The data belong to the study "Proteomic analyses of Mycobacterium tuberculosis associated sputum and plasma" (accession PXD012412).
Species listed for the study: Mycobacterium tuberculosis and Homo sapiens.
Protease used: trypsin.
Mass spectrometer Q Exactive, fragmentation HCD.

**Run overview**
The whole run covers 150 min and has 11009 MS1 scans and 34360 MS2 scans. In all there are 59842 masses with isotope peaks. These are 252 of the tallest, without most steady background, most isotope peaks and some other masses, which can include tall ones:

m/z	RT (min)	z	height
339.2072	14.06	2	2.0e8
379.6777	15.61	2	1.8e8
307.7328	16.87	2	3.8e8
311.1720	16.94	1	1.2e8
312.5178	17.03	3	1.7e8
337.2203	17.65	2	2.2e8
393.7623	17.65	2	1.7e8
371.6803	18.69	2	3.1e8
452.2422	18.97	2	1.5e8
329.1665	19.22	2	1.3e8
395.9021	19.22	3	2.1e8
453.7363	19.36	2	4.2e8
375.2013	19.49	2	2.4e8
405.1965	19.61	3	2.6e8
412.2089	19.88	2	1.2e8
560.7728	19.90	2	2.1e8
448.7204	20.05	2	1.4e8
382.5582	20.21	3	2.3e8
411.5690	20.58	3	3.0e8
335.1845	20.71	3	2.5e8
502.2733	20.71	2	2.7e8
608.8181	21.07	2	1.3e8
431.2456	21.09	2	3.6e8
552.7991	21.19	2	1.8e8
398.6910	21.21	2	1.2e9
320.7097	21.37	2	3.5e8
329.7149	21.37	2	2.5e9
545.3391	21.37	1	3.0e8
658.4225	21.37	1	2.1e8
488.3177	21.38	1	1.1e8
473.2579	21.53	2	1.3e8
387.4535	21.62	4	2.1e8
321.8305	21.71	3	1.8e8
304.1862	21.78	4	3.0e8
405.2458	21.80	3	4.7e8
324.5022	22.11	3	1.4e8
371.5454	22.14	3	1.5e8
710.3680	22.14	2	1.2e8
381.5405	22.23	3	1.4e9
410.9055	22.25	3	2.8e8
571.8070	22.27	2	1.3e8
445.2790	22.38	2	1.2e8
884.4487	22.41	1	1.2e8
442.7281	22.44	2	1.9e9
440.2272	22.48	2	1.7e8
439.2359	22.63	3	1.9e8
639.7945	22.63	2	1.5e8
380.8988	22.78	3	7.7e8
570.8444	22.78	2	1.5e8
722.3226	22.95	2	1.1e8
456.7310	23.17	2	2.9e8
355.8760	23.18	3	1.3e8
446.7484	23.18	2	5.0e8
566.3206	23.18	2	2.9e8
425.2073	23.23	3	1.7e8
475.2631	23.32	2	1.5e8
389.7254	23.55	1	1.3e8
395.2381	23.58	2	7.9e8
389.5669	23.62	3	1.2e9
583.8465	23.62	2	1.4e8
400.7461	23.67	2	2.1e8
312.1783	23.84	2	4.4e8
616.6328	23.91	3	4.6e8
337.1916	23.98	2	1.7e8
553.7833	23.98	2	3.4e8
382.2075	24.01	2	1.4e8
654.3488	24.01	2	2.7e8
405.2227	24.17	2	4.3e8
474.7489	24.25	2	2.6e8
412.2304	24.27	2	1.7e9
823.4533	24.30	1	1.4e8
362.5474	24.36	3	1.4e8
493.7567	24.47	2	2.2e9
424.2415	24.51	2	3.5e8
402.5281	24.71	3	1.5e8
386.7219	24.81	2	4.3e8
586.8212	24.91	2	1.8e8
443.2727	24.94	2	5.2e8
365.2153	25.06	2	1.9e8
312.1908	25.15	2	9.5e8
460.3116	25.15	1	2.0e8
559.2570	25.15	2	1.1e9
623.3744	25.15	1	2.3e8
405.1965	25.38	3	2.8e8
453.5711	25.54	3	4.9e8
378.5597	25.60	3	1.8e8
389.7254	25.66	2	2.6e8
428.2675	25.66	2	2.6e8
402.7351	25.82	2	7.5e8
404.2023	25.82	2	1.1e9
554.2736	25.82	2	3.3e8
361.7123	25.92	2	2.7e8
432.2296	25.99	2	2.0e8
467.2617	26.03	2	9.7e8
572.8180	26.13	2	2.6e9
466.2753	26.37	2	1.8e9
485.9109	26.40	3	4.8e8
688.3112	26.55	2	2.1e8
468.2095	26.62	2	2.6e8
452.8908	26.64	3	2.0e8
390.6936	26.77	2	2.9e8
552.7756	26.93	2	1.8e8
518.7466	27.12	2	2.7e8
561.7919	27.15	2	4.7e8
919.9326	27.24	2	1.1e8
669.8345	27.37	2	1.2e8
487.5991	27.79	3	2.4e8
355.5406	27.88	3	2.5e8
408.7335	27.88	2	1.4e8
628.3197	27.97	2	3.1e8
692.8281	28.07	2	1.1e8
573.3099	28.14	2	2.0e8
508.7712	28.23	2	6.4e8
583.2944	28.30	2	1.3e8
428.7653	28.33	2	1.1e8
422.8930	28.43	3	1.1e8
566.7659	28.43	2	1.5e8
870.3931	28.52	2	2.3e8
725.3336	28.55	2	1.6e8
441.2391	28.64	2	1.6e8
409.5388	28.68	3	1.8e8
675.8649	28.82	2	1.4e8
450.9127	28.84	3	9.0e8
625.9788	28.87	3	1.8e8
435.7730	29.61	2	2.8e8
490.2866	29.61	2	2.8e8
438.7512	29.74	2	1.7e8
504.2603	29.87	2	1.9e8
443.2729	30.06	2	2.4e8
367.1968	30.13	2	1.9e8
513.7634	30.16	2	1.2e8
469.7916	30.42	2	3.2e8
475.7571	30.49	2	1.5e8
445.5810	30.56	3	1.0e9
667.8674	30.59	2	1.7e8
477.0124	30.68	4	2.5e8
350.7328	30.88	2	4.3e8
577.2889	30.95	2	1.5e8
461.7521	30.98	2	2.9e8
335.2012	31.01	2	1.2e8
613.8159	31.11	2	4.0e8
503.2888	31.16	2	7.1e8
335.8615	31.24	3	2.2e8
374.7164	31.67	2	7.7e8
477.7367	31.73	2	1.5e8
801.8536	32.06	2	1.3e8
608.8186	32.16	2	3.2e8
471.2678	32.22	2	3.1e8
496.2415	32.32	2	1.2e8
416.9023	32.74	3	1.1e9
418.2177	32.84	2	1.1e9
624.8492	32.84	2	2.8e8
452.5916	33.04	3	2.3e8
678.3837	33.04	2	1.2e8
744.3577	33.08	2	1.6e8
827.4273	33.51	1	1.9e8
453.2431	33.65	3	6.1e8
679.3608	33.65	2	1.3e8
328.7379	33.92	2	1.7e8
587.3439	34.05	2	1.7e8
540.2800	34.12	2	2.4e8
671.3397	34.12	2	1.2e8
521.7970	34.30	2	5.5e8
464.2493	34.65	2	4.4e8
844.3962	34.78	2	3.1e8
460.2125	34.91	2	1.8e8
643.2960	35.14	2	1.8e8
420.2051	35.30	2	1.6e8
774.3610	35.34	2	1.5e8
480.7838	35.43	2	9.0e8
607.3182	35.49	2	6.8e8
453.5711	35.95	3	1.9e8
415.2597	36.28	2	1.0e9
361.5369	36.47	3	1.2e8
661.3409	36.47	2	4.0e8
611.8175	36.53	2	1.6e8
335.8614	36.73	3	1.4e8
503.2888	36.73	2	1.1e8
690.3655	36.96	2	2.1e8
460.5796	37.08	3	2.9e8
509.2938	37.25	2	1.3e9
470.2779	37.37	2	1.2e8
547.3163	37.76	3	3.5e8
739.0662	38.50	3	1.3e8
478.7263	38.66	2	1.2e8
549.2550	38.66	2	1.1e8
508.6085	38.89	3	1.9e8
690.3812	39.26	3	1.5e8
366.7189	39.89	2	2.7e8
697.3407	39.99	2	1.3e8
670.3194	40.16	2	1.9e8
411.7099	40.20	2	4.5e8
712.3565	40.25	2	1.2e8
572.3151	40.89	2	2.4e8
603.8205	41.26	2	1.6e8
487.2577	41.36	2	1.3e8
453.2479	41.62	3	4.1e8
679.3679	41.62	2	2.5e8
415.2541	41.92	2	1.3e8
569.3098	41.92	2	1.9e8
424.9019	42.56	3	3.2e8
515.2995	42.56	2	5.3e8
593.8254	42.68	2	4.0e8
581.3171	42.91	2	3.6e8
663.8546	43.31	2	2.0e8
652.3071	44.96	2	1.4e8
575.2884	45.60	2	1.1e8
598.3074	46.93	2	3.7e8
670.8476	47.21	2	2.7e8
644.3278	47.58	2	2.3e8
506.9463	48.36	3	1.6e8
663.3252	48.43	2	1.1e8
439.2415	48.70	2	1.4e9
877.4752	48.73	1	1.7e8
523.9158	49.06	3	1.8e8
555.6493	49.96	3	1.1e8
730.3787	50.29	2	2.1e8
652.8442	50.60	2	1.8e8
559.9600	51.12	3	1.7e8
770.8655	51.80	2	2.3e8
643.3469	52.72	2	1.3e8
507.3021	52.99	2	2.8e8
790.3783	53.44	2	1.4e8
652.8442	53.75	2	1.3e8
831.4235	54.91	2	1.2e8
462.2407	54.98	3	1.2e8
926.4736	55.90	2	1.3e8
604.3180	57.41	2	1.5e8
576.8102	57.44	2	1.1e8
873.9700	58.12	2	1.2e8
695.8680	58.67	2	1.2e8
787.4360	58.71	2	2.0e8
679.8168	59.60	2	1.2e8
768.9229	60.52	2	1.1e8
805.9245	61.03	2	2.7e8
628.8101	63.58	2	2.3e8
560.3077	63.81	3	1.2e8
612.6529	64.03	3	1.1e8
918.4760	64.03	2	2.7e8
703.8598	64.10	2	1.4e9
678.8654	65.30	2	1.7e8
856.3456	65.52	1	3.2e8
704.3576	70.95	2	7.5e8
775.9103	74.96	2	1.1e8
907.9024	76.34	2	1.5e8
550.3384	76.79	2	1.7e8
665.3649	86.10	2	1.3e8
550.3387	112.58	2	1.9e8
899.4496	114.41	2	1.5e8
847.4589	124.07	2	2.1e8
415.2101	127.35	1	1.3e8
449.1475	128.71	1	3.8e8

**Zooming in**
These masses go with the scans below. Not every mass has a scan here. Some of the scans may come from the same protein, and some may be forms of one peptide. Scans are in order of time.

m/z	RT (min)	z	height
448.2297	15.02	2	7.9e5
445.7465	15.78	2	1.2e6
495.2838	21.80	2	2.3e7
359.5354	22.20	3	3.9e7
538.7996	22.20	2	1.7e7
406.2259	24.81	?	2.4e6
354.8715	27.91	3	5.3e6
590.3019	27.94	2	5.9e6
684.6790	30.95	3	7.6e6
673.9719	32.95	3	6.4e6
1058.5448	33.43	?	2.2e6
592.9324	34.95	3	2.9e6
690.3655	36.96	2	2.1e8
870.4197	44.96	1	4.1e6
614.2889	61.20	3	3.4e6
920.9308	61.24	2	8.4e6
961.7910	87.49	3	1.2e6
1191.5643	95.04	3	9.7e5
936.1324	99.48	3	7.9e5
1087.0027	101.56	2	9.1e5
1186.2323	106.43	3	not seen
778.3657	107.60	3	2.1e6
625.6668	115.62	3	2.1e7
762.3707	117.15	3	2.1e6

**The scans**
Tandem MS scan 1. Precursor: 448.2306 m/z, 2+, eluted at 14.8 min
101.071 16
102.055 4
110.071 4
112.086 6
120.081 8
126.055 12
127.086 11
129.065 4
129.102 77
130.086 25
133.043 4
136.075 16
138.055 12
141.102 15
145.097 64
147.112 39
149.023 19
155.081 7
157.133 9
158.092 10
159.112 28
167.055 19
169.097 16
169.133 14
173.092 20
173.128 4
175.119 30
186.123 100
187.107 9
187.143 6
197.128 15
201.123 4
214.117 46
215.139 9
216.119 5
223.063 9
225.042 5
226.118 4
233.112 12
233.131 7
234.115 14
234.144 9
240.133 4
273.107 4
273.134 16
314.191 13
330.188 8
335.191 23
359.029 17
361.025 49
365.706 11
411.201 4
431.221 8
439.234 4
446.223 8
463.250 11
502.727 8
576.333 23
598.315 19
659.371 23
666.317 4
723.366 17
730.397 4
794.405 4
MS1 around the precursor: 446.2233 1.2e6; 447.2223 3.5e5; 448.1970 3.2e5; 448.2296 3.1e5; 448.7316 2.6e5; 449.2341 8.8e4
Assigned peaks: 147.112 -> y1 +K, 234.144 -> y2 +S, 335.191 -> y3 +T, 463.250 -> y4 +Q, 576.333 -> y5 +I, 723.366 -> y6 +M(ox), 794.405 -> y7 +A, 173.092 -> b2 +TA, 129.102 -> y1-H2O, 130.086 -> y1-NH3, 446.223 -> y4-NH3, 659.371 -> y6-CH4SO, 155.081 -> b2-H2O, 598.315 -> b6-CH4SO, 145.097 -> a2, 101.071 -> Q immonium
Sequence: TAM(ox)IQTSK - very high, 99%
From: Keratin, type I cytoskeletal 13 (KRT13, P13646) (or a close relative), a common contaminant

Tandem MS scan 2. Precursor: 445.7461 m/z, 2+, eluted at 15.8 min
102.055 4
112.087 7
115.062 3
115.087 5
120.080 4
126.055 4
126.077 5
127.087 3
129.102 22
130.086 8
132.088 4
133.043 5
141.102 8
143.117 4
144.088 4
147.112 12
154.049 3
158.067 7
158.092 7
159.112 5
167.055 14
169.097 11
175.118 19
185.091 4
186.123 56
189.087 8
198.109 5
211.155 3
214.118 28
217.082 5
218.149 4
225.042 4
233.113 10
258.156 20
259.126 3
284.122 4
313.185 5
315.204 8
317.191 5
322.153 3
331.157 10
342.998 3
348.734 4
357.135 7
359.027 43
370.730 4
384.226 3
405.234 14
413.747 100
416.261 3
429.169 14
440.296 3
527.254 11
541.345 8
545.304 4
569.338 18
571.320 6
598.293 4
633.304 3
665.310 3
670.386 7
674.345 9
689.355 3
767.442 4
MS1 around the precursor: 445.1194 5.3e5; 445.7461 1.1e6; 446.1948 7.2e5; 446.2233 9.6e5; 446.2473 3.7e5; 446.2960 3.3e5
Assigned peaks: 175.118 -> y1 +R, 322.153 -> y2 +M(ox), 440.296 -> b4, 569.338 -> b5 +E, 158.092 -> y1-NH3, 258.156 -> y2-CH4SO, 571.320 -> y5-CH4SO, 670.386 -> y6-CH4SO, 541.345 -> a5, 413.747 -> precursor-CH4SO++, 102.055 -> E immonium, 112.087 -> R-NH3 immonium
Sequence: RVLAEM(ox)R - very low, 30%
From: Keratin, type I cytoskeletal 13 (KRT13, P13646) (or a close relative), a common contaminant, if the peptide is right

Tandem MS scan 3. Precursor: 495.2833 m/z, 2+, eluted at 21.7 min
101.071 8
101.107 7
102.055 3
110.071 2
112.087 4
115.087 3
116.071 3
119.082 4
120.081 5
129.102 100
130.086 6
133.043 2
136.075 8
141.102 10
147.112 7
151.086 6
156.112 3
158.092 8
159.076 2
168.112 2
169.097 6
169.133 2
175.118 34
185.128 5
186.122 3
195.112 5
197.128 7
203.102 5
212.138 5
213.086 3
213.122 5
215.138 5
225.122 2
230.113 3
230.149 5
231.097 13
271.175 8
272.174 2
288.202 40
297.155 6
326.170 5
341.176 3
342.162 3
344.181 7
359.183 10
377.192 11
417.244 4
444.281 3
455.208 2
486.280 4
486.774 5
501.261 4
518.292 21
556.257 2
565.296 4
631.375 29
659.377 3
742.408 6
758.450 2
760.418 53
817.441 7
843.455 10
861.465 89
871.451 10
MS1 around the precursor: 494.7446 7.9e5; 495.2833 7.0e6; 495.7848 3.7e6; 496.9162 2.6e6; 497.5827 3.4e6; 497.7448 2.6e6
Assigned peaks: 175.118 -> y1 +R, 288.202 -> y2 +L, 417.244 -> y3 +E, 518.292 -> y4 +T, 631.375 -> y5 +I, 760.418 -> y6 +E, 861.465 -> y7 +T, 230.149 -> b2 +KT, 158.092 -> y1-NH3, 271.175 -> y2-NH3, 501.261 -> y4-NH3, 742.408 -> y6-H2O, 843.455 -> y7-H2O, 212.138 -> b2-H2O, 213.122 -> b2-NH3, 342.162 -> b3-NH3, 101.107 -> a1, 486.280 -> precursor-H2O++, 486.774 -> precursor-NH3++, 197.128 -> int IT-H2O, 203.102 -> int TE-CO, 213.086 -> int TE-H2O, 215.138 -> int IT, 231.097 -> int TE, 326.170 -> int TEI-H2O, 344.181 -> int TEI, 102.055 -> E immonium, 112.087 -> R-NH3 immonium
Sequence: KTEITELR - very high, 99%
From: Keratin, type I cytoskeletal 13 (KRT13, P13646) (or a close relative), a common contaminant

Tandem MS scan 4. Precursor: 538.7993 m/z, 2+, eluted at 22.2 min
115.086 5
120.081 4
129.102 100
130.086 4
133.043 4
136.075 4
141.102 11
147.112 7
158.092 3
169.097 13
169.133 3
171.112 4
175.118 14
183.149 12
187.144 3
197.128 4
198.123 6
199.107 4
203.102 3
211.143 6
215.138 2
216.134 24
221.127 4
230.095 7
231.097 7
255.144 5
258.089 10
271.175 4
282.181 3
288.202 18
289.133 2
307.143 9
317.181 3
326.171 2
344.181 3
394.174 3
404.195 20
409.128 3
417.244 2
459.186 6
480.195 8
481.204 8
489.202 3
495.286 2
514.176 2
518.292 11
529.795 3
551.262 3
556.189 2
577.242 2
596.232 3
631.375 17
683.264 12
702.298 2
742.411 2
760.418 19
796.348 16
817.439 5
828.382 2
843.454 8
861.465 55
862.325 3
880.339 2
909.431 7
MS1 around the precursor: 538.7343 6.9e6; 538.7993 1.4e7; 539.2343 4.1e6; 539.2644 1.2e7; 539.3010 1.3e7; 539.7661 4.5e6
Compared with scan 3, the neutral mass is about 87.03 Da heavier. The peaks in common include that scan's y1, y2, y3, y4, y5, y6 and y7. Shifted by that mass: that scan's b2 to 317.181 (b3 here).
Assigned peaks: 175.118 -> y1 +R, 288.202 -> y2 +L, 417.244 -> y3 +E, 518.292 -> y4 +T, 631.375 -> y5 +I, 760.418 -> y6 +E, 861.465 -> y7 +T, 495.286 -> y8++ +K, 216.134 -> b2 +SK, 317.181 -> b3 +T, 158.092 -> y1-NH3, 271.175 -> y2-NH3, 742.411 -> y6-H2O, 843.454 -> y7-H2O, 198.123 -> b2-H2O, 199.107 -> b2-NH3, 529.795 -> precursor-H2O++, 326.171 -> int TEI-H2O, 344.181 -> int TEI
Sequence: SKTEITELR - very high, 99%
From: Keratin, type I cytoskeletal 13 (KRT13, P13646) (or a close relative), a common contaminant

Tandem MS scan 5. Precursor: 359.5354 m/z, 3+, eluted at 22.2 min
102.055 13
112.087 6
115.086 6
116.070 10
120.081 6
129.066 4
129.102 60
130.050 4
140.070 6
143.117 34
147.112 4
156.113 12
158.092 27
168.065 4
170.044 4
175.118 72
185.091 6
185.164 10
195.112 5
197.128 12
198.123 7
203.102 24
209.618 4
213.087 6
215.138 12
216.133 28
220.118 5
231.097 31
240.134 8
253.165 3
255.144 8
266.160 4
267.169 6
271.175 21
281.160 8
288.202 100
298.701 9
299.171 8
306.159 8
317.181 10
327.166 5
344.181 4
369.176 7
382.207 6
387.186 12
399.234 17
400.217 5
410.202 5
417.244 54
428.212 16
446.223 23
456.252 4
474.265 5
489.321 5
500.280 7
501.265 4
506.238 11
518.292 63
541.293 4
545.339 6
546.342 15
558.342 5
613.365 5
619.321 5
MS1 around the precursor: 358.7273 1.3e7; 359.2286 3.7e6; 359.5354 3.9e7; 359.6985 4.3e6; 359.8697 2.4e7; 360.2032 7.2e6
Same neutral mass as scan 4, in a different charge state and at about the same time. The peaks in common include that scan's b2, b3, y1, y2, y3 and y4.
Assigned peaks: 175.118 -> y1 +R, 288.202 -> y2 +L, 417.244 -> y3 +E, 518.292 -> y4 +T, 216.133 -> b2 +SK, 317.181 -> b3 +T, 446.223 -> b4 +E, 158.092 -> y1-NH3, 271.175 -> y2-NH3, 399.234 -> y3-H2O, 400.217 -> y3-NH3, 500.280 -> y4-H2O, 501.265 -> y4-NH3, 613.365 -> y5-H2O, 198.123 -> b2-H2O, 299.171 -> b3-H2O, 428.212 -> b4-H2O, 541.293 -> b5-H2O, 197.128 -> int IT-H2O, 203.102 -> int TE-CO, 213.087 -> int TE-H2O, 215.138 -> int IT, 231.097 -> int TE, 344.181 -> int TEI, 102.055 -> E immonium, 112.087 -> R-NH3 immonium
Sequence: SKTEITELR - very high, 99%
From: Keratin, type I cytoskeletal 13 (KRT13, P13646) (or a close relative), a common contaminant

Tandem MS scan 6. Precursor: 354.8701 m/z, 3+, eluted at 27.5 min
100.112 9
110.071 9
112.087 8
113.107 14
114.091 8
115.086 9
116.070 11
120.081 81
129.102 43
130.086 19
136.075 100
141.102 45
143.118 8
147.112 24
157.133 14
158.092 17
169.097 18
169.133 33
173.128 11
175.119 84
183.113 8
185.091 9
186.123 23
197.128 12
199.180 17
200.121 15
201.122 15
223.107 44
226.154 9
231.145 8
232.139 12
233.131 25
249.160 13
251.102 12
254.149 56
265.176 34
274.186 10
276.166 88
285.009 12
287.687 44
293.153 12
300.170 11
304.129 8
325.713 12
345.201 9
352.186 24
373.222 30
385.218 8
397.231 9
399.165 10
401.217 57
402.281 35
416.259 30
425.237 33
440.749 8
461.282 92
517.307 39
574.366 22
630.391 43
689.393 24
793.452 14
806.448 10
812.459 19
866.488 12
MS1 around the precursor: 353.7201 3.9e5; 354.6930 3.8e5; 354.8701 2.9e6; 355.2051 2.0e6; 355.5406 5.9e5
Assigned peaks: 175.119 -> y1 +R, 276.166 -> y2 +T, 461.282 -> y3 +K(cam), 231.145 -> y3++, 574.366 -> y4 +I, 287.687 -> y4++, 689.393 -> y5 +D, 345.201 -> y5++, 158.092 -> y1-NH3, 197.128 -> b2-CH4SO, 425.237 -> b4-CH4SO, 385.218 -> b6-H2O++, 233.131 -> a2, 112.087 -> R-NH3 immonium
Sequence: M(ox)LLDIK(cam)TR - high, 90%
From: Keratin, type I cytoskeletal 13 (KRT13, P13646) (or a close relative), a common contaminant

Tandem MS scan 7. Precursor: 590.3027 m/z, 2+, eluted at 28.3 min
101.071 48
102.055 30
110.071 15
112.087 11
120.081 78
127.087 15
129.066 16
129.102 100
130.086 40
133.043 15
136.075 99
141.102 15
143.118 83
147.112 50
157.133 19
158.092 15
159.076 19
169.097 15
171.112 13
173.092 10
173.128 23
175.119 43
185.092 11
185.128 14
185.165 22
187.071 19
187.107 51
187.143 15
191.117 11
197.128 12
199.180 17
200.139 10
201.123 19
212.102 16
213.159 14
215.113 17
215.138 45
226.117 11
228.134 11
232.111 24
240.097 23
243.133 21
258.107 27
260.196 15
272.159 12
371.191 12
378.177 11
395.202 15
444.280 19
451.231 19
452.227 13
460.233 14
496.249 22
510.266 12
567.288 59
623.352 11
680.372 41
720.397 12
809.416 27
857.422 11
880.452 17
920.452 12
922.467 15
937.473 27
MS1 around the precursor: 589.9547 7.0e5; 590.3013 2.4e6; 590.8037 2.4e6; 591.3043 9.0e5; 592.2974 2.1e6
Assigned peaks: none
Sequence: unknown

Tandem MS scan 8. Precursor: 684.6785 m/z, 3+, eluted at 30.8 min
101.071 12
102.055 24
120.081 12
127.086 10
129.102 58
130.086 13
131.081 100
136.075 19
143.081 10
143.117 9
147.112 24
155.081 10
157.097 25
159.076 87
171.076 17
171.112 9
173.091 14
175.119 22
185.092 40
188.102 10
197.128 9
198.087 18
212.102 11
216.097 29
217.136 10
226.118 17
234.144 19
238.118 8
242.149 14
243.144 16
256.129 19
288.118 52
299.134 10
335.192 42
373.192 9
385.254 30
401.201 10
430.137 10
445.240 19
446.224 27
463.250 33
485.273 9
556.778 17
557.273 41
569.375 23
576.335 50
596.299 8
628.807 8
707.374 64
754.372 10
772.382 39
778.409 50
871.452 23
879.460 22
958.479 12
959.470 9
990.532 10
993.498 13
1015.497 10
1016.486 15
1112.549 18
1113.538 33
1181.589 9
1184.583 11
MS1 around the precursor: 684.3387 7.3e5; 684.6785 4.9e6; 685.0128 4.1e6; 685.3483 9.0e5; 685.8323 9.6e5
Compared with scan 1, the neutral mass is about 1156.57 Da heavier. Recurring here: that scan's y1, y2, y3, y4 and y5.
Assigned peaks: 147.112 -> y1 +K, 234.144 -> y2 +S, 335.192 -> y3 +T, 463.250 -> y4 +Q, 576.335 -> y5 +I, 707.374 -> y6 +M, 778.409 -> y7 +A, 879.460 -> y8 +T, 993.498 -> y9 +N, 1181.589 -> y11 +ST, 159.076 -> b2 +SA, 288.118 -> b3 +E, 401.201 -> b4 +L, 772.382 -> b7 +NKE, 871.452 -> b8 +V, 958.479 -> b9 +S, 129.102 -> y1-H2O, 130.086 -> y1-NH3, 445.240 -> y4-H2O, 446.224 -> y4-NH3, 754.372 -> b7-H2O, 628.807 -> b12-H2O++, 131.081 -> a2, 155.081 -> int TA-H2O, 173.091 -> int TA, 188.102 -> int TN-CO, 198.087 -> int TN-H2O, 216.097 -> int TN, 242.149 -> int IQ, 243.144 -> int NK, 373.192 -> int MIQ, 485.273 -> int ELNK, 101.071 -> Q immonium, 102.055 -> E immonium
Sequence: SAELNKEVSTNTAMIQTSK - very high, 99%
From: Keratin, type I cytoskeletal 13 (KRT13, P13646) (or a close relative), a common contaminant

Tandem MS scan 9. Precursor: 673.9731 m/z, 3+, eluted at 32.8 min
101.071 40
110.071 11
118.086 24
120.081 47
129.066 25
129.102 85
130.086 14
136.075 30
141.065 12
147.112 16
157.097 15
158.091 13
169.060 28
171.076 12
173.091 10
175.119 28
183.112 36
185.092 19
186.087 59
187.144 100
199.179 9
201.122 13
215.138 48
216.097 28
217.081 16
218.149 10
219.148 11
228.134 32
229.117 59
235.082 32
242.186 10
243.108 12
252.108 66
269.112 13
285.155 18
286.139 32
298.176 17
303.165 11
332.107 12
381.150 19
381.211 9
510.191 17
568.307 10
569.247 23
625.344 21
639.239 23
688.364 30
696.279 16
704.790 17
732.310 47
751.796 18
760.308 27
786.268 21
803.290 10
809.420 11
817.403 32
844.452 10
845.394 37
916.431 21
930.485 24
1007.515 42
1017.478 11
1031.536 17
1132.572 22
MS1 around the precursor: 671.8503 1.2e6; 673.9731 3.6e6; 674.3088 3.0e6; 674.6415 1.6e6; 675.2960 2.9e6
Assigned peaks: 118.086 -> y1 +V, 303.165 -> y3 +GQ, 252.108 -> b2 +NH, 381.150 -> b3 +E, 510.191 -> b4 +E, 639.239 -> b5 +E, 786.268 -> b6 +M(ox), 696.279 -> b11++, 760.308 -> b12++ +Q, 228.134 -> y2-H2O, 229.117 -> y2-NH3, 285.155 -> y3-H2O, 286.139 -> y3-NH3, 235.082 -> b2-NH3, 751.796 -> b12-NH3++, 101.071 -> Q immonium, 110.071 -> H immonium, 120.081 -> F immonium
Sequence: NHEEEM(ox)KEFSNQVVGQV - very high, 99%
From: Keratin, type I cytoskeletal 13 (KRT13, P13646) (or a close relative), a common contaminant

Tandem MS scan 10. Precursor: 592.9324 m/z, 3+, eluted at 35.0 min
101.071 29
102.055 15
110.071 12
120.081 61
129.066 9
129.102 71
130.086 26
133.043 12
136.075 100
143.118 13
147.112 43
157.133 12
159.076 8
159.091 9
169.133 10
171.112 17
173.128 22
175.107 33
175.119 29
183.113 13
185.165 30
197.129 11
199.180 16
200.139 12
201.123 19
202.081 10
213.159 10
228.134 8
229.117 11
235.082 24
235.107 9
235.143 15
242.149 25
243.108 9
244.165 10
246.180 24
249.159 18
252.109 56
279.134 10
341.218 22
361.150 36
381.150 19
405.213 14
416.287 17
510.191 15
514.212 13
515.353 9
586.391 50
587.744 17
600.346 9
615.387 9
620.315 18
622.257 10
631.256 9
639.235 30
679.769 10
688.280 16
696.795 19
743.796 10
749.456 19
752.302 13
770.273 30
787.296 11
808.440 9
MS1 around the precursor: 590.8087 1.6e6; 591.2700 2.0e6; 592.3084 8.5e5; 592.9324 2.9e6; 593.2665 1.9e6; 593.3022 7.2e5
Compared with scan 9, the neutral mass is about 243.12 Da lighter. Shared peaks include that scan's b2, b3, b4 and b5.
Assigned peaks: 175.107 -> y2 +VG, 252.109 -> b2 +NH, 381.150 -> b3 +E, 510.191 -> b4 +E, 639.235 -> b5 +E, 770.273 -> b6 +M, 514.212 -> b8++ +KE, 587.744 -> b9++ +F, 631.256 -> b10++ +S, 688.280 -> b11++ +N, 752.302 -> b12++ +Q, 235.082 -> b2-NH3, 622.257 -> b10-H2O++, 679.769 -> b11-NH3++, 743.796 -> b12-NH3++, 405.213 -> int KEF, 101.071 -> Q immonium, 102.055 -> E immonium, 110.071 -> H immonium, 120.081 -> F immonium
Sequence: NHEEEMKEFSNQVVG - very high, 99%
From: Keratin, type I cytoskeletal 13 (KRT13, P13646) (or a close relative), a common contaminant

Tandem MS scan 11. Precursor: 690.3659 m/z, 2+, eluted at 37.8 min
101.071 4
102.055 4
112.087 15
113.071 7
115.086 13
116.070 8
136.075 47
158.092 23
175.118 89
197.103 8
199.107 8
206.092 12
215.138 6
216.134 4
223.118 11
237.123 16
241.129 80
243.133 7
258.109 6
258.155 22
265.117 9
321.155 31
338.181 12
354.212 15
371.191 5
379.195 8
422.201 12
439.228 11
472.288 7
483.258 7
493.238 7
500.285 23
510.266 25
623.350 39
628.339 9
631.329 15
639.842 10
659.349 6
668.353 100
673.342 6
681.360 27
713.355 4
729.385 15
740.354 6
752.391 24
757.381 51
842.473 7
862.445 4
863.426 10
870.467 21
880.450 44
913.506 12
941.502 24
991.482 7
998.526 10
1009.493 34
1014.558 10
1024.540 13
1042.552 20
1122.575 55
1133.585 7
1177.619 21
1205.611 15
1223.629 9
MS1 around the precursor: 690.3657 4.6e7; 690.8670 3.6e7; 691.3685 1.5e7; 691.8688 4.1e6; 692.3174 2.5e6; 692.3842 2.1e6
Assigned peaks: 175.118 -> y1 +R, 338.181 -> y2 +Y, 439.228 -> y3 +T, 510.266 -> y4 +A, 623.350 -> y5 +I, 752.391 -> y6 +E, 880.450 -> y7 +Q, 1009.493 -> y8 +E, 1122.575 -> y9 +L, 639.842 -> y10++ +R, 258.155 -> b2 +TR, 500.285 -> b4 +LE, 628.339 -> b5 +Q, 757.381 -> b6 +E, 379.195 -> b6++, 870.467 -> b7 +I, 941.502 -> b8 +A, 1042.552 -> b9 +T, 1205.611 -> b10 +Y, 158.092 -> y1-NH3, 321.155 -> y2-NH3, 422.201 -> y3-NH3, 493.238 -> y4-NH3, 862.445 -> y7-H2O, 863.426 -> y7-NH3, 991.482 -> y8-H2O, 631.329 -> y10-NH3++, 241.129 -> b2-NH3, 354.212 -> b3-NH3, 483.258 -> b4-NH3, 740.354 -> b6-NH3, 1024.540 -> b9-H2O, 472.288 -> a4, 729.385 -> a6, 842.473 -> a7, 913.506 -> a8, 1014.558 -> a9, 1177.619 -> a10, 681.360 -> precursor-H2O++, 215.138 -> int LE-CO, 237.123 -> int TY-CO, 243.133 -> int LE, 258.109 -> int EQ, 265.117 -> int TY, 371.191 -> int LEQ, 101.071 -> Q immonium, 102.055 -> E immonium, 112.087 -> R-NH3 immonium, 136.075 -> Y immonium
Sequence: TRLEQEIATYR - very high, 99%
From: Keratin, type I cytoskeletal 13 (KRT13, P13646) (or a close relative), a common contaminant

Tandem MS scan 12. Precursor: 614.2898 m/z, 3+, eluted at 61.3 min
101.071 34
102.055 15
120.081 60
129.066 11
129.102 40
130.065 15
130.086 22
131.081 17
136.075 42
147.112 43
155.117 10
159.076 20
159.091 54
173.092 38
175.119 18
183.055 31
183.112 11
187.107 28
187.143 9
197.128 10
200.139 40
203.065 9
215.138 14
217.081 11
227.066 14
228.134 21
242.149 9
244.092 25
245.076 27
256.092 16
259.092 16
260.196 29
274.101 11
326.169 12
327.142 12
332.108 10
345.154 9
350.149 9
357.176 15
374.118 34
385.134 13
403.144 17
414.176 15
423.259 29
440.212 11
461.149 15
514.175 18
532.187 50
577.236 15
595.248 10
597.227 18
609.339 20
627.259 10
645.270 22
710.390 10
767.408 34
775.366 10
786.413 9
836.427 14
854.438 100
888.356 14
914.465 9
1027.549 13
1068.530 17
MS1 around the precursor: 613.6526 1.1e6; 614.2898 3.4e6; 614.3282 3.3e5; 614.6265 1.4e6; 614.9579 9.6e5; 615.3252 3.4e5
Assigned peaks: 147.112 -> y1 +K, 260.196 -> y2 +L, 423.259 -> y3 +Y, 609.339 -> y4 +W, 710.390 -> y5 +T, 767.408 -> y6 +G, 854.438 -> y7 +S, 1068.530 -> y9 +DV, 159.076 -> b2 +AS, 274.101 -> b3 +D, 403.144 -> b4 +E, 532.187 -> b5 +E, 645.270 -> b6 +I, 888.356 -> b8 +QD, 129.102 -> y1-H2O, 130.086 -> y1-NH3, 836.427 -> y7-H2O, 256.092 -> b3-H2O, 385.134 -> b4-H2O, 514.175 -> b5-H2O, 627.259 -> b6-H2O, 131.081 -> a2, 187.107 -> int VS, 203.065 -> int SD, 217.081 -> int DE-CO, 227.066 -> int DE-H2O, 242.149 -> int IQ, 244.092 -> int QD, 245.076 -> int DE, 259.092 -> int EE, 327.142 -> int GTW-H2O, 332.108 -> int SDE, 345.154 -> int GTW, 350.149 -> int WY, 357.176 -> int IQD, 374.118 -> int DEE, 461.149 -> int SDEE, 101.071 -> Q immonium, 102.055 -> E immonium, 136.075 -> Y immonium, 159.091 -> W immonium
Sequence: ASDEEIQDVSGTWYLK - very high, 99%
From: Lipocalin-1 (LCN1, P31025) (or a close relative)

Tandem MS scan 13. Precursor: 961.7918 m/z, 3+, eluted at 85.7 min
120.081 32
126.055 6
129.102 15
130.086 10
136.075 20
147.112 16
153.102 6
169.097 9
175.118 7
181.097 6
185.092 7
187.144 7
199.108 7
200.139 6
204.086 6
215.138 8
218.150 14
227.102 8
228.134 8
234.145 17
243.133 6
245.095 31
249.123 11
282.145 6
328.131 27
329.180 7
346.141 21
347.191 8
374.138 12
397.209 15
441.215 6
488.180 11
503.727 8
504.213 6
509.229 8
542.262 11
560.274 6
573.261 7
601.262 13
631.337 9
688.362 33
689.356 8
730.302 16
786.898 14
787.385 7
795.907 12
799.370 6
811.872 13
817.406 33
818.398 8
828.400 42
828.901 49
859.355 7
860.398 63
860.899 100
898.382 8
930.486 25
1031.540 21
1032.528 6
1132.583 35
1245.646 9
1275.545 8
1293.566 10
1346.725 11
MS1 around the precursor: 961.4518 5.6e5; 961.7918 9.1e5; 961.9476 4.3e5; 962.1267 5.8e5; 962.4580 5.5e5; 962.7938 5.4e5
Assigned peaks: 147.112 -> y1 +K, 218.150 -> y2 +A, 347.191 -> y3 +E, 631.337 -> y6 +GNL, 688.362 -> y7 +G, 817.406 -> y8 +E, 930.486 -> y9 +L, 1031.540 -> y10 +T, 1132.583 -> y11 +T, 1245.646 -> y12 +L, 1346.725 -> y13 +T, 795.907 -> y15++ +PM(ox), 1293.566 -> b11, 129.102 -> y1-H2O, 130.086 -> y1-NH3, 200.139 -> y2-H2O, 329.180 -> y3-H2O, 786.898 -> y15-H2O++, 787.385 -> y15-NH3++, 859.355 -> b7-H2O, 1275.545 -> b11-H2O, 249.123 -> a2, 328.131 -> int TPM(ox)-H2O, 346.141 -> int TPM(ox), 374.138 -> int PEM(ox), 488.180 -> int PEM(ox)N, 504.213 -> int EM(ox)NL, 560.274 -> int PM(ox)TLT, 601.262 -> int PEM(ox)NL, 730.302 -> int PEM(ox)NLE, 120.081 -> F immonium
Sequence: EFPEM(ox)NLESVTPM(ox)TLTTLEGGNLEAK - high, 90%
From: Lipocalin-1 (LCN1, P31025)

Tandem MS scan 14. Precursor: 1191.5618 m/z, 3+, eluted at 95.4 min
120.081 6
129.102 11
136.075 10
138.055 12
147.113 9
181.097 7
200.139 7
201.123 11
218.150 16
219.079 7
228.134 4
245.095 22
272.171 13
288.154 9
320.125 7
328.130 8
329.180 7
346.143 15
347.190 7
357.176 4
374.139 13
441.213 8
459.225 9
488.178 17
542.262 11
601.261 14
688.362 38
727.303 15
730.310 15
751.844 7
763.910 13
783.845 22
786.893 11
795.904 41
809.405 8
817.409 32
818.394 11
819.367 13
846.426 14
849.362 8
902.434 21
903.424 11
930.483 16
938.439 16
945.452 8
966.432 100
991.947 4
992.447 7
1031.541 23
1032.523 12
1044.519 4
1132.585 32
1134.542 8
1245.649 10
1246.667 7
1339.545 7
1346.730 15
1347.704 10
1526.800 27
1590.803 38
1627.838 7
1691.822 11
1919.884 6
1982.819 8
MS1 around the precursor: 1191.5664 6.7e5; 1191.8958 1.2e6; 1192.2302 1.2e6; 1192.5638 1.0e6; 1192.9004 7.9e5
Assigned peaks: 147.113 -> y1 +K, 218.150 -> y2 +A, 347.190 -> y3 +E, 688.362 -> y7, 817.409 -> y8 +E, 930.483 -> y9 +L, 1031.541 -> y10 +T, 1132.585 -> y11 +T, 1245.649 -> y12 +L, 1346.730 -> y13 +T, 1590.803 -> y15 +PM(ox), 795.904 -> y15++, 1691.822 -> y16 +T, 846.426 -> y16++, 1339.545 -> b11, 727.303 -> b12++ +N, 783.845 -> b13++ +L, 991.947 -> b17++, 129.102 -> y1-H2O, 200.139 -> y2-H2O, 201.123 -> y2-NH3, 329.180 -> y3-H2O, 1526.800 -> y15-CH4SO, 763.910 -> y15-CH4SO++, 786.893 -> y15-H2O++, 228.134 -> int NL, 245.095 -> int PM(ox), 288.154 -> int SVT, 328.130 -> int TPM(ox)-H2O, 346.143 -> int TPM(ox), 357.176 -> int NLE, 459.225 -> int PM(ox)TL, 120.081 -> F immonium, 992.447 -> b17++ iso1
Sequence: AMTVDREFPEM(diox)NLESVTPM(ox)TLTTLEGGNLEAK - very low, 20% / AM(diox)TVDREFPEMNLESVTPM(ox)TLTTLEGGNLEAK - very low, 15%
Localization is not certain.
From: Lipocalin-1 (LCN1, P31025), if the peptide is right

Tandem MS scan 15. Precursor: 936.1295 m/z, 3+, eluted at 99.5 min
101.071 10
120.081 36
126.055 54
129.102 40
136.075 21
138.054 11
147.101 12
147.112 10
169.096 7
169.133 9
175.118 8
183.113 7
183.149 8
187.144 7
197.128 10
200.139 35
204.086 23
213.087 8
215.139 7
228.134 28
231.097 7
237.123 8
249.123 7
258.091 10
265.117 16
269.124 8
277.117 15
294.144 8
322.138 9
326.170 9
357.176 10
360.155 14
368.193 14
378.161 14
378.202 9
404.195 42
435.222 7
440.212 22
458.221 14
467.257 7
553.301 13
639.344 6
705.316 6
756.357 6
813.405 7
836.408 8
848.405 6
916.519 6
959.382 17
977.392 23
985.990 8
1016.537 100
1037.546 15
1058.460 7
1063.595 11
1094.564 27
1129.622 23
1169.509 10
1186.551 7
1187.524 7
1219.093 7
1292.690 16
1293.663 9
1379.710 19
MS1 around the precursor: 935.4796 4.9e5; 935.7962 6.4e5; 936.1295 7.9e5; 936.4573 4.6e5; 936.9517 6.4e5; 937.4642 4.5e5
Assigned peaks: none
Sequence: unassigned

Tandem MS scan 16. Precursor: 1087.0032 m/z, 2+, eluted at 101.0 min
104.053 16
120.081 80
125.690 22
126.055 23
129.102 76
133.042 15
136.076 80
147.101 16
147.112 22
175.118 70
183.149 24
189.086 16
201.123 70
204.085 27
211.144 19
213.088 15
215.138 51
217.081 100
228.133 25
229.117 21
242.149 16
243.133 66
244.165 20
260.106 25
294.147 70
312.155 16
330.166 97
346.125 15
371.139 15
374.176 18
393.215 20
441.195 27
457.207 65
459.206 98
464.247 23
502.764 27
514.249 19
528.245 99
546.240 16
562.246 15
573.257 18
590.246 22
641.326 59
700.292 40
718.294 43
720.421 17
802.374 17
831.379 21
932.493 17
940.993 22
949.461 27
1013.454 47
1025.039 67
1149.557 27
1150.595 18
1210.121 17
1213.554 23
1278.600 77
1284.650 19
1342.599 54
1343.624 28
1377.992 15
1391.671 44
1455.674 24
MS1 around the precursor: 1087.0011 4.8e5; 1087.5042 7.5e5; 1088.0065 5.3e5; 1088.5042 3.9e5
Assigned peaks: 147.112 -> y1 +K, 294.147 -> y2 +M(ox), 457.207 -> y3 +Y, 528.245 -> y4 +A, 641.326 -> y5 +L, 1013.454 -> y8 +NEE, 1213.554 -> y10 +SL, 1342.599 -> y11 +E, 1455.674 -> y12 +I, 217.081 -> b2 +TD, 330.166 -> b3 +L, 459.206 -> b4 +E, 590.246 -> b5 +M, 718.294 -> b6 +Q, 831.379 -> b7 +I, 129.102 -> y1-H2O, 464.247 -> y4-CH4SO, 949.461 -> y8-CH4SO, 312.155 -> b3-H2O, 441.195 -> b4-H2O, 700.292 -> b6-H2O, 189.086 -> a2, 562.246 -> a5, 201.123 -> int SL, 215.138 -> int LE-CO, 228.133 -> int LN, 229.117 -> int DL, 242.149 -> int QI, 243.133 -> int LE, 260.106 -> int MQ, 104.053 -> M immonium, 136.076 -> Y immonium
Sequence: TDLEMQIESLNEELAYM(ox)K - very high, 99%
From: Keratin, type I cytoskeletal 13 (KRT13, P13646) (or a close relative), a common contaminant

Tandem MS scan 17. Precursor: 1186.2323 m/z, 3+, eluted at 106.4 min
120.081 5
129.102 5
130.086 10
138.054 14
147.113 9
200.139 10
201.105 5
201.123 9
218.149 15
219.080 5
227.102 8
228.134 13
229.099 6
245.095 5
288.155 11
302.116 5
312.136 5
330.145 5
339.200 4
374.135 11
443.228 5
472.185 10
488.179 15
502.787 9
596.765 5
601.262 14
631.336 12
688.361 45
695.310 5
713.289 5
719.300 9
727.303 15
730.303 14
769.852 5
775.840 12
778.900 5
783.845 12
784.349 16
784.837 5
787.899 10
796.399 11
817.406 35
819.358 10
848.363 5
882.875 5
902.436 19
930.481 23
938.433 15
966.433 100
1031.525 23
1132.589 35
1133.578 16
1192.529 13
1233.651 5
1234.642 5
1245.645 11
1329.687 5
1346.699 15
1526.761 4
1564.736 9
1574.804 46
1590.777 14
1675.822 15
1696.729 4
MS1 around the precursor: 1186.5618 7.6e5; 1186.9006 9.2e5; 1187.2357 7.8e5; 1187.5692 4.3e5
Against scan 13, the neutral mass is about 673.32 Da heavier. The peaks in common include that scan's y6, y7, y8, y9, y10, y11, y12 and y13.
Assigned peaks: 147.113 -> y1 +K, 218.149 -> y2 +A, 631.336 -> y6, 688.361 -> y7 +G, 817.406 -> y8 +E, 930.481 -> y9 +L, 1031.525 -> y10 +T, 1132.589 -> y11 +T, 1245.645 -> y12 +L, 1346.699 -> y13 +T, 1574.804 -> y15 +PM, 787.899 -> y15++, 1675.822 -> y16 +T, 219.080 -> b2 +AM(ox), 819.358 -> b7, 966.433 -> b8 +F, 1192.529 -> b10 +PE, 596.765 -> b10++, 727.303 -> b12++ +M(ox)N, 783.845 -> b13++ +L, 848.363 -> b14++ +E, 129.102 -> y1-H2O, 130.086 -> y1-NH3, 200.139 -> y2-H2O, 201.123 -> y2-NH3, 1329.687 -> y13-NH3, 778.900 -> y15-H2O++, 302.116 -> b3-H2O, 902.436 -> b8-CH4SO, 882.875 -> b15-H2O++, 938.433 -> a8, 201.105 -> int PM-CO, 227.102 -> int PE, 228.134 -> int NL, 229.099 -> int PM, 288.155 -> int SVT, 312.136 -> int TPM-H2O, 330.145 -> int TPM, 374.135 -> int PEM(ox), 443.228 -> int PMTL, 488.179 -> int PEM(ox)N, 601.262 -> int PEM(ox)NL, 730.303 -> int PEM(ox)NLE, 120.081 -> F immonium, 784.349 -> b13++ iso1
Sequence: AM(ox)TVDREFPEM(ox)NLESVTPMTLTTLEGGNLEAK - very high, 99%
From: Lipocalin-1 (LCN1, P31025)

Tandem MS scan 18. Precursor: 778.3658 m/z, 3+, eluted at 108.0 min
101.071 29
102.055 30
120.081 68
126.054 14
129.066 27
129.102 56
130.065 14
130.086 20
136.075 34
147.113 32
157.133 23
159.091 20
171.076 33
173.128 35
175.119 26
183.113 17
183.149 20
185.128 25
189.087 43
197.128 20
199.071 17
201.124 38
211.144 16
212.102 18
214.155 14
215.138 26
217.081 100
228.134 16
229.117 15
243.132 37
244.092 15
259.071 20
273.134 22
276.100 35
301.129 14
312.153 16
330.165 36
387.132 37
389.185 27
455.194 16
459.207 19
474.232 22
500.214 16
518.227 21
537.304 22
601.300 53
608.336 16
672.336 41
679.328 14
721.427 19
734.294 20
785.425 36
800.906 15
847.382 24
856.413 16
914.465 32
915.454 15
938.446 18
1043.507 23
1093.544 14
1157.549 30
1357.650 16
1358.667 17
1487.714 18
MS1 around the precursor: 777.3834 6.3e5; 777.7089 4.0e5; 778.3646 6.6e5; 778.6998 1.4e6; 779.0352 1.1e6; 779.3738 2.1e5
Compared with scan 16, the neutral mass is about 160.08 Da heavier. Shared peaks include that scan's b2, b3, b4 and y1.
Assigned peaks: 147.113 -> y1 +K, 601.300 -> y4 +YM(diox)K, 672.336 -> y5 +A, 785.425 -> y6 +L, 914.465 -> y7 +E, 1043.507 -> y8 +E, 1157.549 -> y9 +N, 1357.650 -> y11 +SL, 679.328 -> y11++, 217.081 -> b2 +TD, 330.165 -> b3 +L, 459.207 -> b4 +E, 734.294 -> b6 +M(ox)Q, 847.382 -> b7 +I, 129.102 -> y1-H2O, 130.086 -> y1-NH3, 199.071 -> b2-H2O, 312.153 -> b3-H2O, 189.087 -> a2, 389.185 -> int M(ox)QI, 455.194 -> int YM(diox)K, 518.227 -> int LEM(ox)Q, 101.071 -> Q immonium, 102.055 -> E immonium, 136.075 -> Y immonium
Sequence: TDLEM(ox)QIESLNEELAYM(diox)KK - high, 85%
From: Keratin, type I cytoskeletal 13 (KRT13, P13646) (or a close relative), a common contaminant

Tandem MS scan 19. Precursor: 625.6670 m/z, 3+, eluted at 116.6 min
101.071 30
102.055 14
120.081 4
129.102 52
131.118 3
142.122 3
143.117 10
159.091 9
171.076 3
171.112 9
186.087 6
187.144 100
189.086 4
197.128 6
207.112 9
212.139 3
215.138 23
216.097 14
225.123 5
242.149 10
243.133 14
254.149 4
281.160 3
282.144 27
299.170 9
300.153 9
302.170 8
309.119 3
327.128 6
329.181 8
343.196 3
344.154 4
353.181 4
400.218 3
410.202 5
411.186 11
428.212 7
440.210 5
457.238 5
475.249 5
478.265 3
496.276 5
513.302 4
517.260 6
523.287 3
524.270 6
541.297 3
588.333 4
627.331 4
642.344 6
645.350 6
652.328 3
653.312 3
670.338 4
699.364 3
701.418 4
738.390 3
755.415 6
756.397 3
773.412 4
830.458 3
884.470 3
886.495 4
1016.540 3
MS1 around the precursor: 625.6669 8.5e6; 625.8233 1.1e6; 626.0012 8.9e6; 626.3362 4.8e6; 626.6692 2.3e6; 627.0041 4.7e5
Assigned peaks: 478.265 -> y4, 738.390 -> y12++, 215.138 -> b2 +TL, 343.196 -> b3 +Q, 400.218 -> b4 +G, 513.302 -> b5 +L, 642.344 -> b6 +E, 129.102 -> y1-H2O, 197.128 -> b2-H2O, 496.276 -> b5-NH3, 187.144 -> a2, 282.144 -> int GLE-H2O, 299.170 -> int LQG, 300.153 -> int GLE, 329.181 -> int LQS, 344.154 -> int QSQ, 410.202 -> int E(cam)LQ-H2O, 428.212 -> int E(cam)LQ, 457.238 -> int LQSQ, 541.297 -> int IE(cam)LQ, 101.071 -> Q immonium, 102.055 -> E immonium
Sequence: TLQGLEIE(cam)LQSQLSMK - very low, 20% / TLQGLEIELQSQLSM(cam)K - very low, 5% / TIQGLEIELQSQLSM(cam)K - very low, 5%
From: Keratin, type I cytoskeletal 13 (KRT13, P13646) (or a close relative), a common contaminant, if the peptide is right

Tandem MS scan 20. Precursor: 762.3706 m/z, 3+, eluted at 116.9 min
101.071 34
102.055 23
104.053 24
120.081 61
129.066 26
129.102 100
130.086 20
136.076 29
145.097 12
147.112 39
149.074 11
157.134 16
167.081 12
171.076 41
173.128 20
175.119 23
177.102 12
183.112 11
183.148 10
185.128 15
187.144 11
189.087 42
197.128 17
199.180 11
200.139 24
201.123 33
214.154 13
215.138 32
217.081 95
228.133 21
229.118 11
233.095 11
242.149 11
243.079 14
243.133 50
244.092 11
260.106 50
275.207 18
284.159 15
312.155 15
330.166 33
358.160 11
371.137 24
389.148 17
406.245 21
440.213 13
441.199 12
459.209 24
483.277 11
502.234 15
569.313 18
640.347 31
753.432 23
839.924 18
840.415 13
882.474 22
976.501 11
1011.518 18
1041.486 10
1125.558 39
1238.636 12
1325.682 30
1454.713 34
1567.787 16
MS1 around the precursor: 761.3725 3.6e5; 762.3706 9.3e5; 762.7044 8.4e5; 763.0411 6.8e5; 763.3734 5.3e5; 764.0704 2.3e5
Compared with scan 18, this peptide measures about 47.99 Da lighter. Recurring here: that scan's b2, b3, b4 and y1.
Assigned peaks: 147.112 -> y1 +K, 275.207 -> y2 +K, 406.245 -> y3 +M, 569.313 -> y4 +Y, 640.347 -> y5 +A, 753.432 -> y6 +L, 882.474 -> y7 +E, 1011.518 -> y8 +E, 1125.558 -> y9 +N, 1238.636 -> y10 +L, 1325.682 -> y11 +S, 1454.713 -> y12 +E, 1567.787 -> y13 +I, 217.081 -> b2 +TD, 330.166 -> b3 +L, 459.209 -> b4 +E, 129.102 -> y1-H2O, 130.086 -> y1-NH3, 839.924 -> y14-NH3++, 312.155 -> b3-H2O, 441.199 -> b4-H2O, 189.087 -> a2, 157.134 -> int LA-CO, 173.128 -> int SL-CO, 183.112 -> int SL-H2O, 185.128 -> int LA, 200.139 -> int LN-CO, 201.123 -> int SL, 214.154 -> int QI-CO, 215.138 -> int LE-CO, 228.133 -> int LN, 229.118 -> int DL, 242.149 -> int QI, 243.133 -> int LE, 244.092 -> int NE, 260.106 -> int MQ, 358.160 -> int DLE, 371.137 -> int EMQ-H2O, 389.148 -> int EMQ, 502.234 -> int LEMQ, 101.071 -> Q immonium, 102.055 -> E immonium, 104.053 -> M immonium, 136.076 -> Y immonium
Sequence: TDLEMQIESLNEELAYMKK - very high, 99%
From: Keratin, type I cytoskeletal 13 (KRT13, P13646) (or a close relative), a common contaminant

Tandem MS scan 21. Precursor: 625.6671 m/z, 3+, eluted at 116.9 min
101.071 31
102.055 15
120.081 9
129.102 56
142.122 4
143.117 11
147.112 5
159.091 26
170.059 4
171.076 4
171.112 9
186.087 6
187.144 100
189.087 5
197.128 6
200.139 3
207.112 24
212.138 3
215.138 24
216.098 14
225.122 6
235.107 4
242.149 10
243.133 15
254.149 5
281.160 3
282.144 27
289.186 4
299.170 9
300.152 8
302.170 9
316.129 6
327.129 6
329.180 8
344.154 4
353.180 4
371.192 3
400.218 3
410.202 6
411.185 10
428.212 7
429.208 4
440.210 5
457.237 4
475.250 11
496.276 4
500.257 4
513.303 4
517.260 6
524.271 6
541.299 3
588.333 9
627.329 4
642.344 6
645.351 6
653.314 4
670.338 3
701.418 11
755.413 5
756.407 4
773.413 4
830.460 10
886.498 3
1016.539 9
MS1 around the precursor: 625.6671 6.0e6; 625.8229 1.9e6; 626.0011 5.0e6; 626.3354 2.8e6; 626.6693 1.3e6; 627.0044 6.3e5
Assigned peaks: 147.112 -> y1 +K, 215.138 -> b2 +TL, 400.218 -> b4 +QG, 513.303 -> b5 +L, 642.344 -> b6 +E, 129.102 -> y1-H2O, 197.128 -> b2-H2O, 496.276 -> b5-NH3, 187.144 -> a2, 282.144 -> int GLE-H2O, 299.170 -> int LQG, 300.152 -> int GLE, 329.180 -> int LQS, 344.154 -> int QSQ, 410.202 -> int E(cam)LQ-H2O, 428.212 -> int E(cam)LQ, 457.237 -> int LQSQ, 541.299 -> int IE(cam)LQ, 101.071 -> Q immonium, 102.055 -> E immonium
Sequence: TLQGLEIE(cam)LQSQLSMK - very low, 20% / TLQGLEIELQSQLSM(cam)K - very low, 10%
Localization is not certain.
From: Keratin, type I cytoskeletal 13 (KRT13, P13646) (or a close relative), a common contaminant, if the peptide is right

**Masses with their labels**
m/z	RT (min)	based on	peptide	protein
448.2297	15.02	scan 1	TAM(ox)IQTSK	KRT13 (or a close relative), a contaminant
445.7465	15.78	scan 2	RVLAEM(ox)R (only a guess)	KRT13 (or a close relative), a contaminant, if the peptide is right
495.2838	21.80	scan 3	KTEITELR	KRT13 (or a close relative), a contaminant
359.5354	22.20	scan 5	SKTEITELR	KRT13 (or a close relative), a contaminant
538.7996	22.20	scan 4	SKTEITELR	KRT13 (or a close relative), a contaminant
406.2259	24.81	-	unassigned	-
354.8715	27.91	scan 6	M(ox)LLDIK(cam)TR	KRT13 (or a close relative), a contaminant
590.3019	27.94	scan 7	unassigned	-
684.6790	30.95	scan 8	SAELNKEVSTNTAMIQTSK	KRT13 (or a close relative), a contaminant
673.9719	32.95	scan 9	NHEEEM(ox)KEFSNQVVGQV	KRT13 (or a close relative), a contaminant
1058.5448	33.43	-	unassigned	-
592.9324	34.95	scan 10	NHEEEMKEFSNQVVG	KRT13 (or a close relative), a contaminant
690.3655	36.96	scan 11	TRLEQEIATYR	KRT13 (or a close relative), a contaminant
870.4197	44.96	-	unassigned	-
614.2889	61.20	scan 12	ASDEEIQDVSGTWYLK	LCN1 (or a close relative)
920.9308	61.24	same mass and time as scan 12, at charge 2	ASDEEIQDVSGTWYLK	LCN1 (or a close relative)
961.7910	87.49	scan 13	EFPEM(ox)NLESVTPM(ox)TLTTLEGGNLEAK	LCN1
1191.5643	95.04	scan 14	AMTVDREFPEM(diox)NLESVTPM(ox)TLTTLEGGNLEAK (only a guess)	LCN1, if the peptide is right
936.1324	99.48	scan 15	unassigned	-
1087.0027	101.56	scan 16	TDLEMQIESLNEELAYM(ox)K	KRT13 (or a close relative), a contaminant
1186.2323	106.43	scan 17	AM(ox)TVDREFPEM(ox)NLESVTPMTLTTLEGGNLEAK	LCN1
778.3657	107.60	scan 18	TDLEM(ox)QIESLNEELAYM(diox)KK	KRT13 (or a close relative), a contaminant
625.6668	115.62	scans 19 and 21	TLQGLEIE(cam)LQSQLSMK (only a guess)	KRT13 (or a close relative), a contaminant, if the peptide is right
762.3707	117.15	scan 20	TDLEMQIESLNEELAYMKK	KRT13 (or a close relative), a contaminant

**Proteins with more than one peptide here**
- Scans 1, 3, 4, 5, 6, 8, 9, 10, 11, 16, 18 and 20: 10 peptides of Keratin, type I cytoskeletal 13 (KRT13, P13646), a common contaminant. These scans cover residues 223-258, 300-325 and 390-406 of its 458 residues. 4 of the peptides could also come from a close relative. Scans 2, 19 and 21 may belong here too.
- Scans 12, 13 and 17: 3 peptides of Lipocalin-1 (LCN1, P31025). These scans cover residues 23-70 of its 176 residues. 1 of the peptides could also come from a close relative. Scan 14 may belong here too.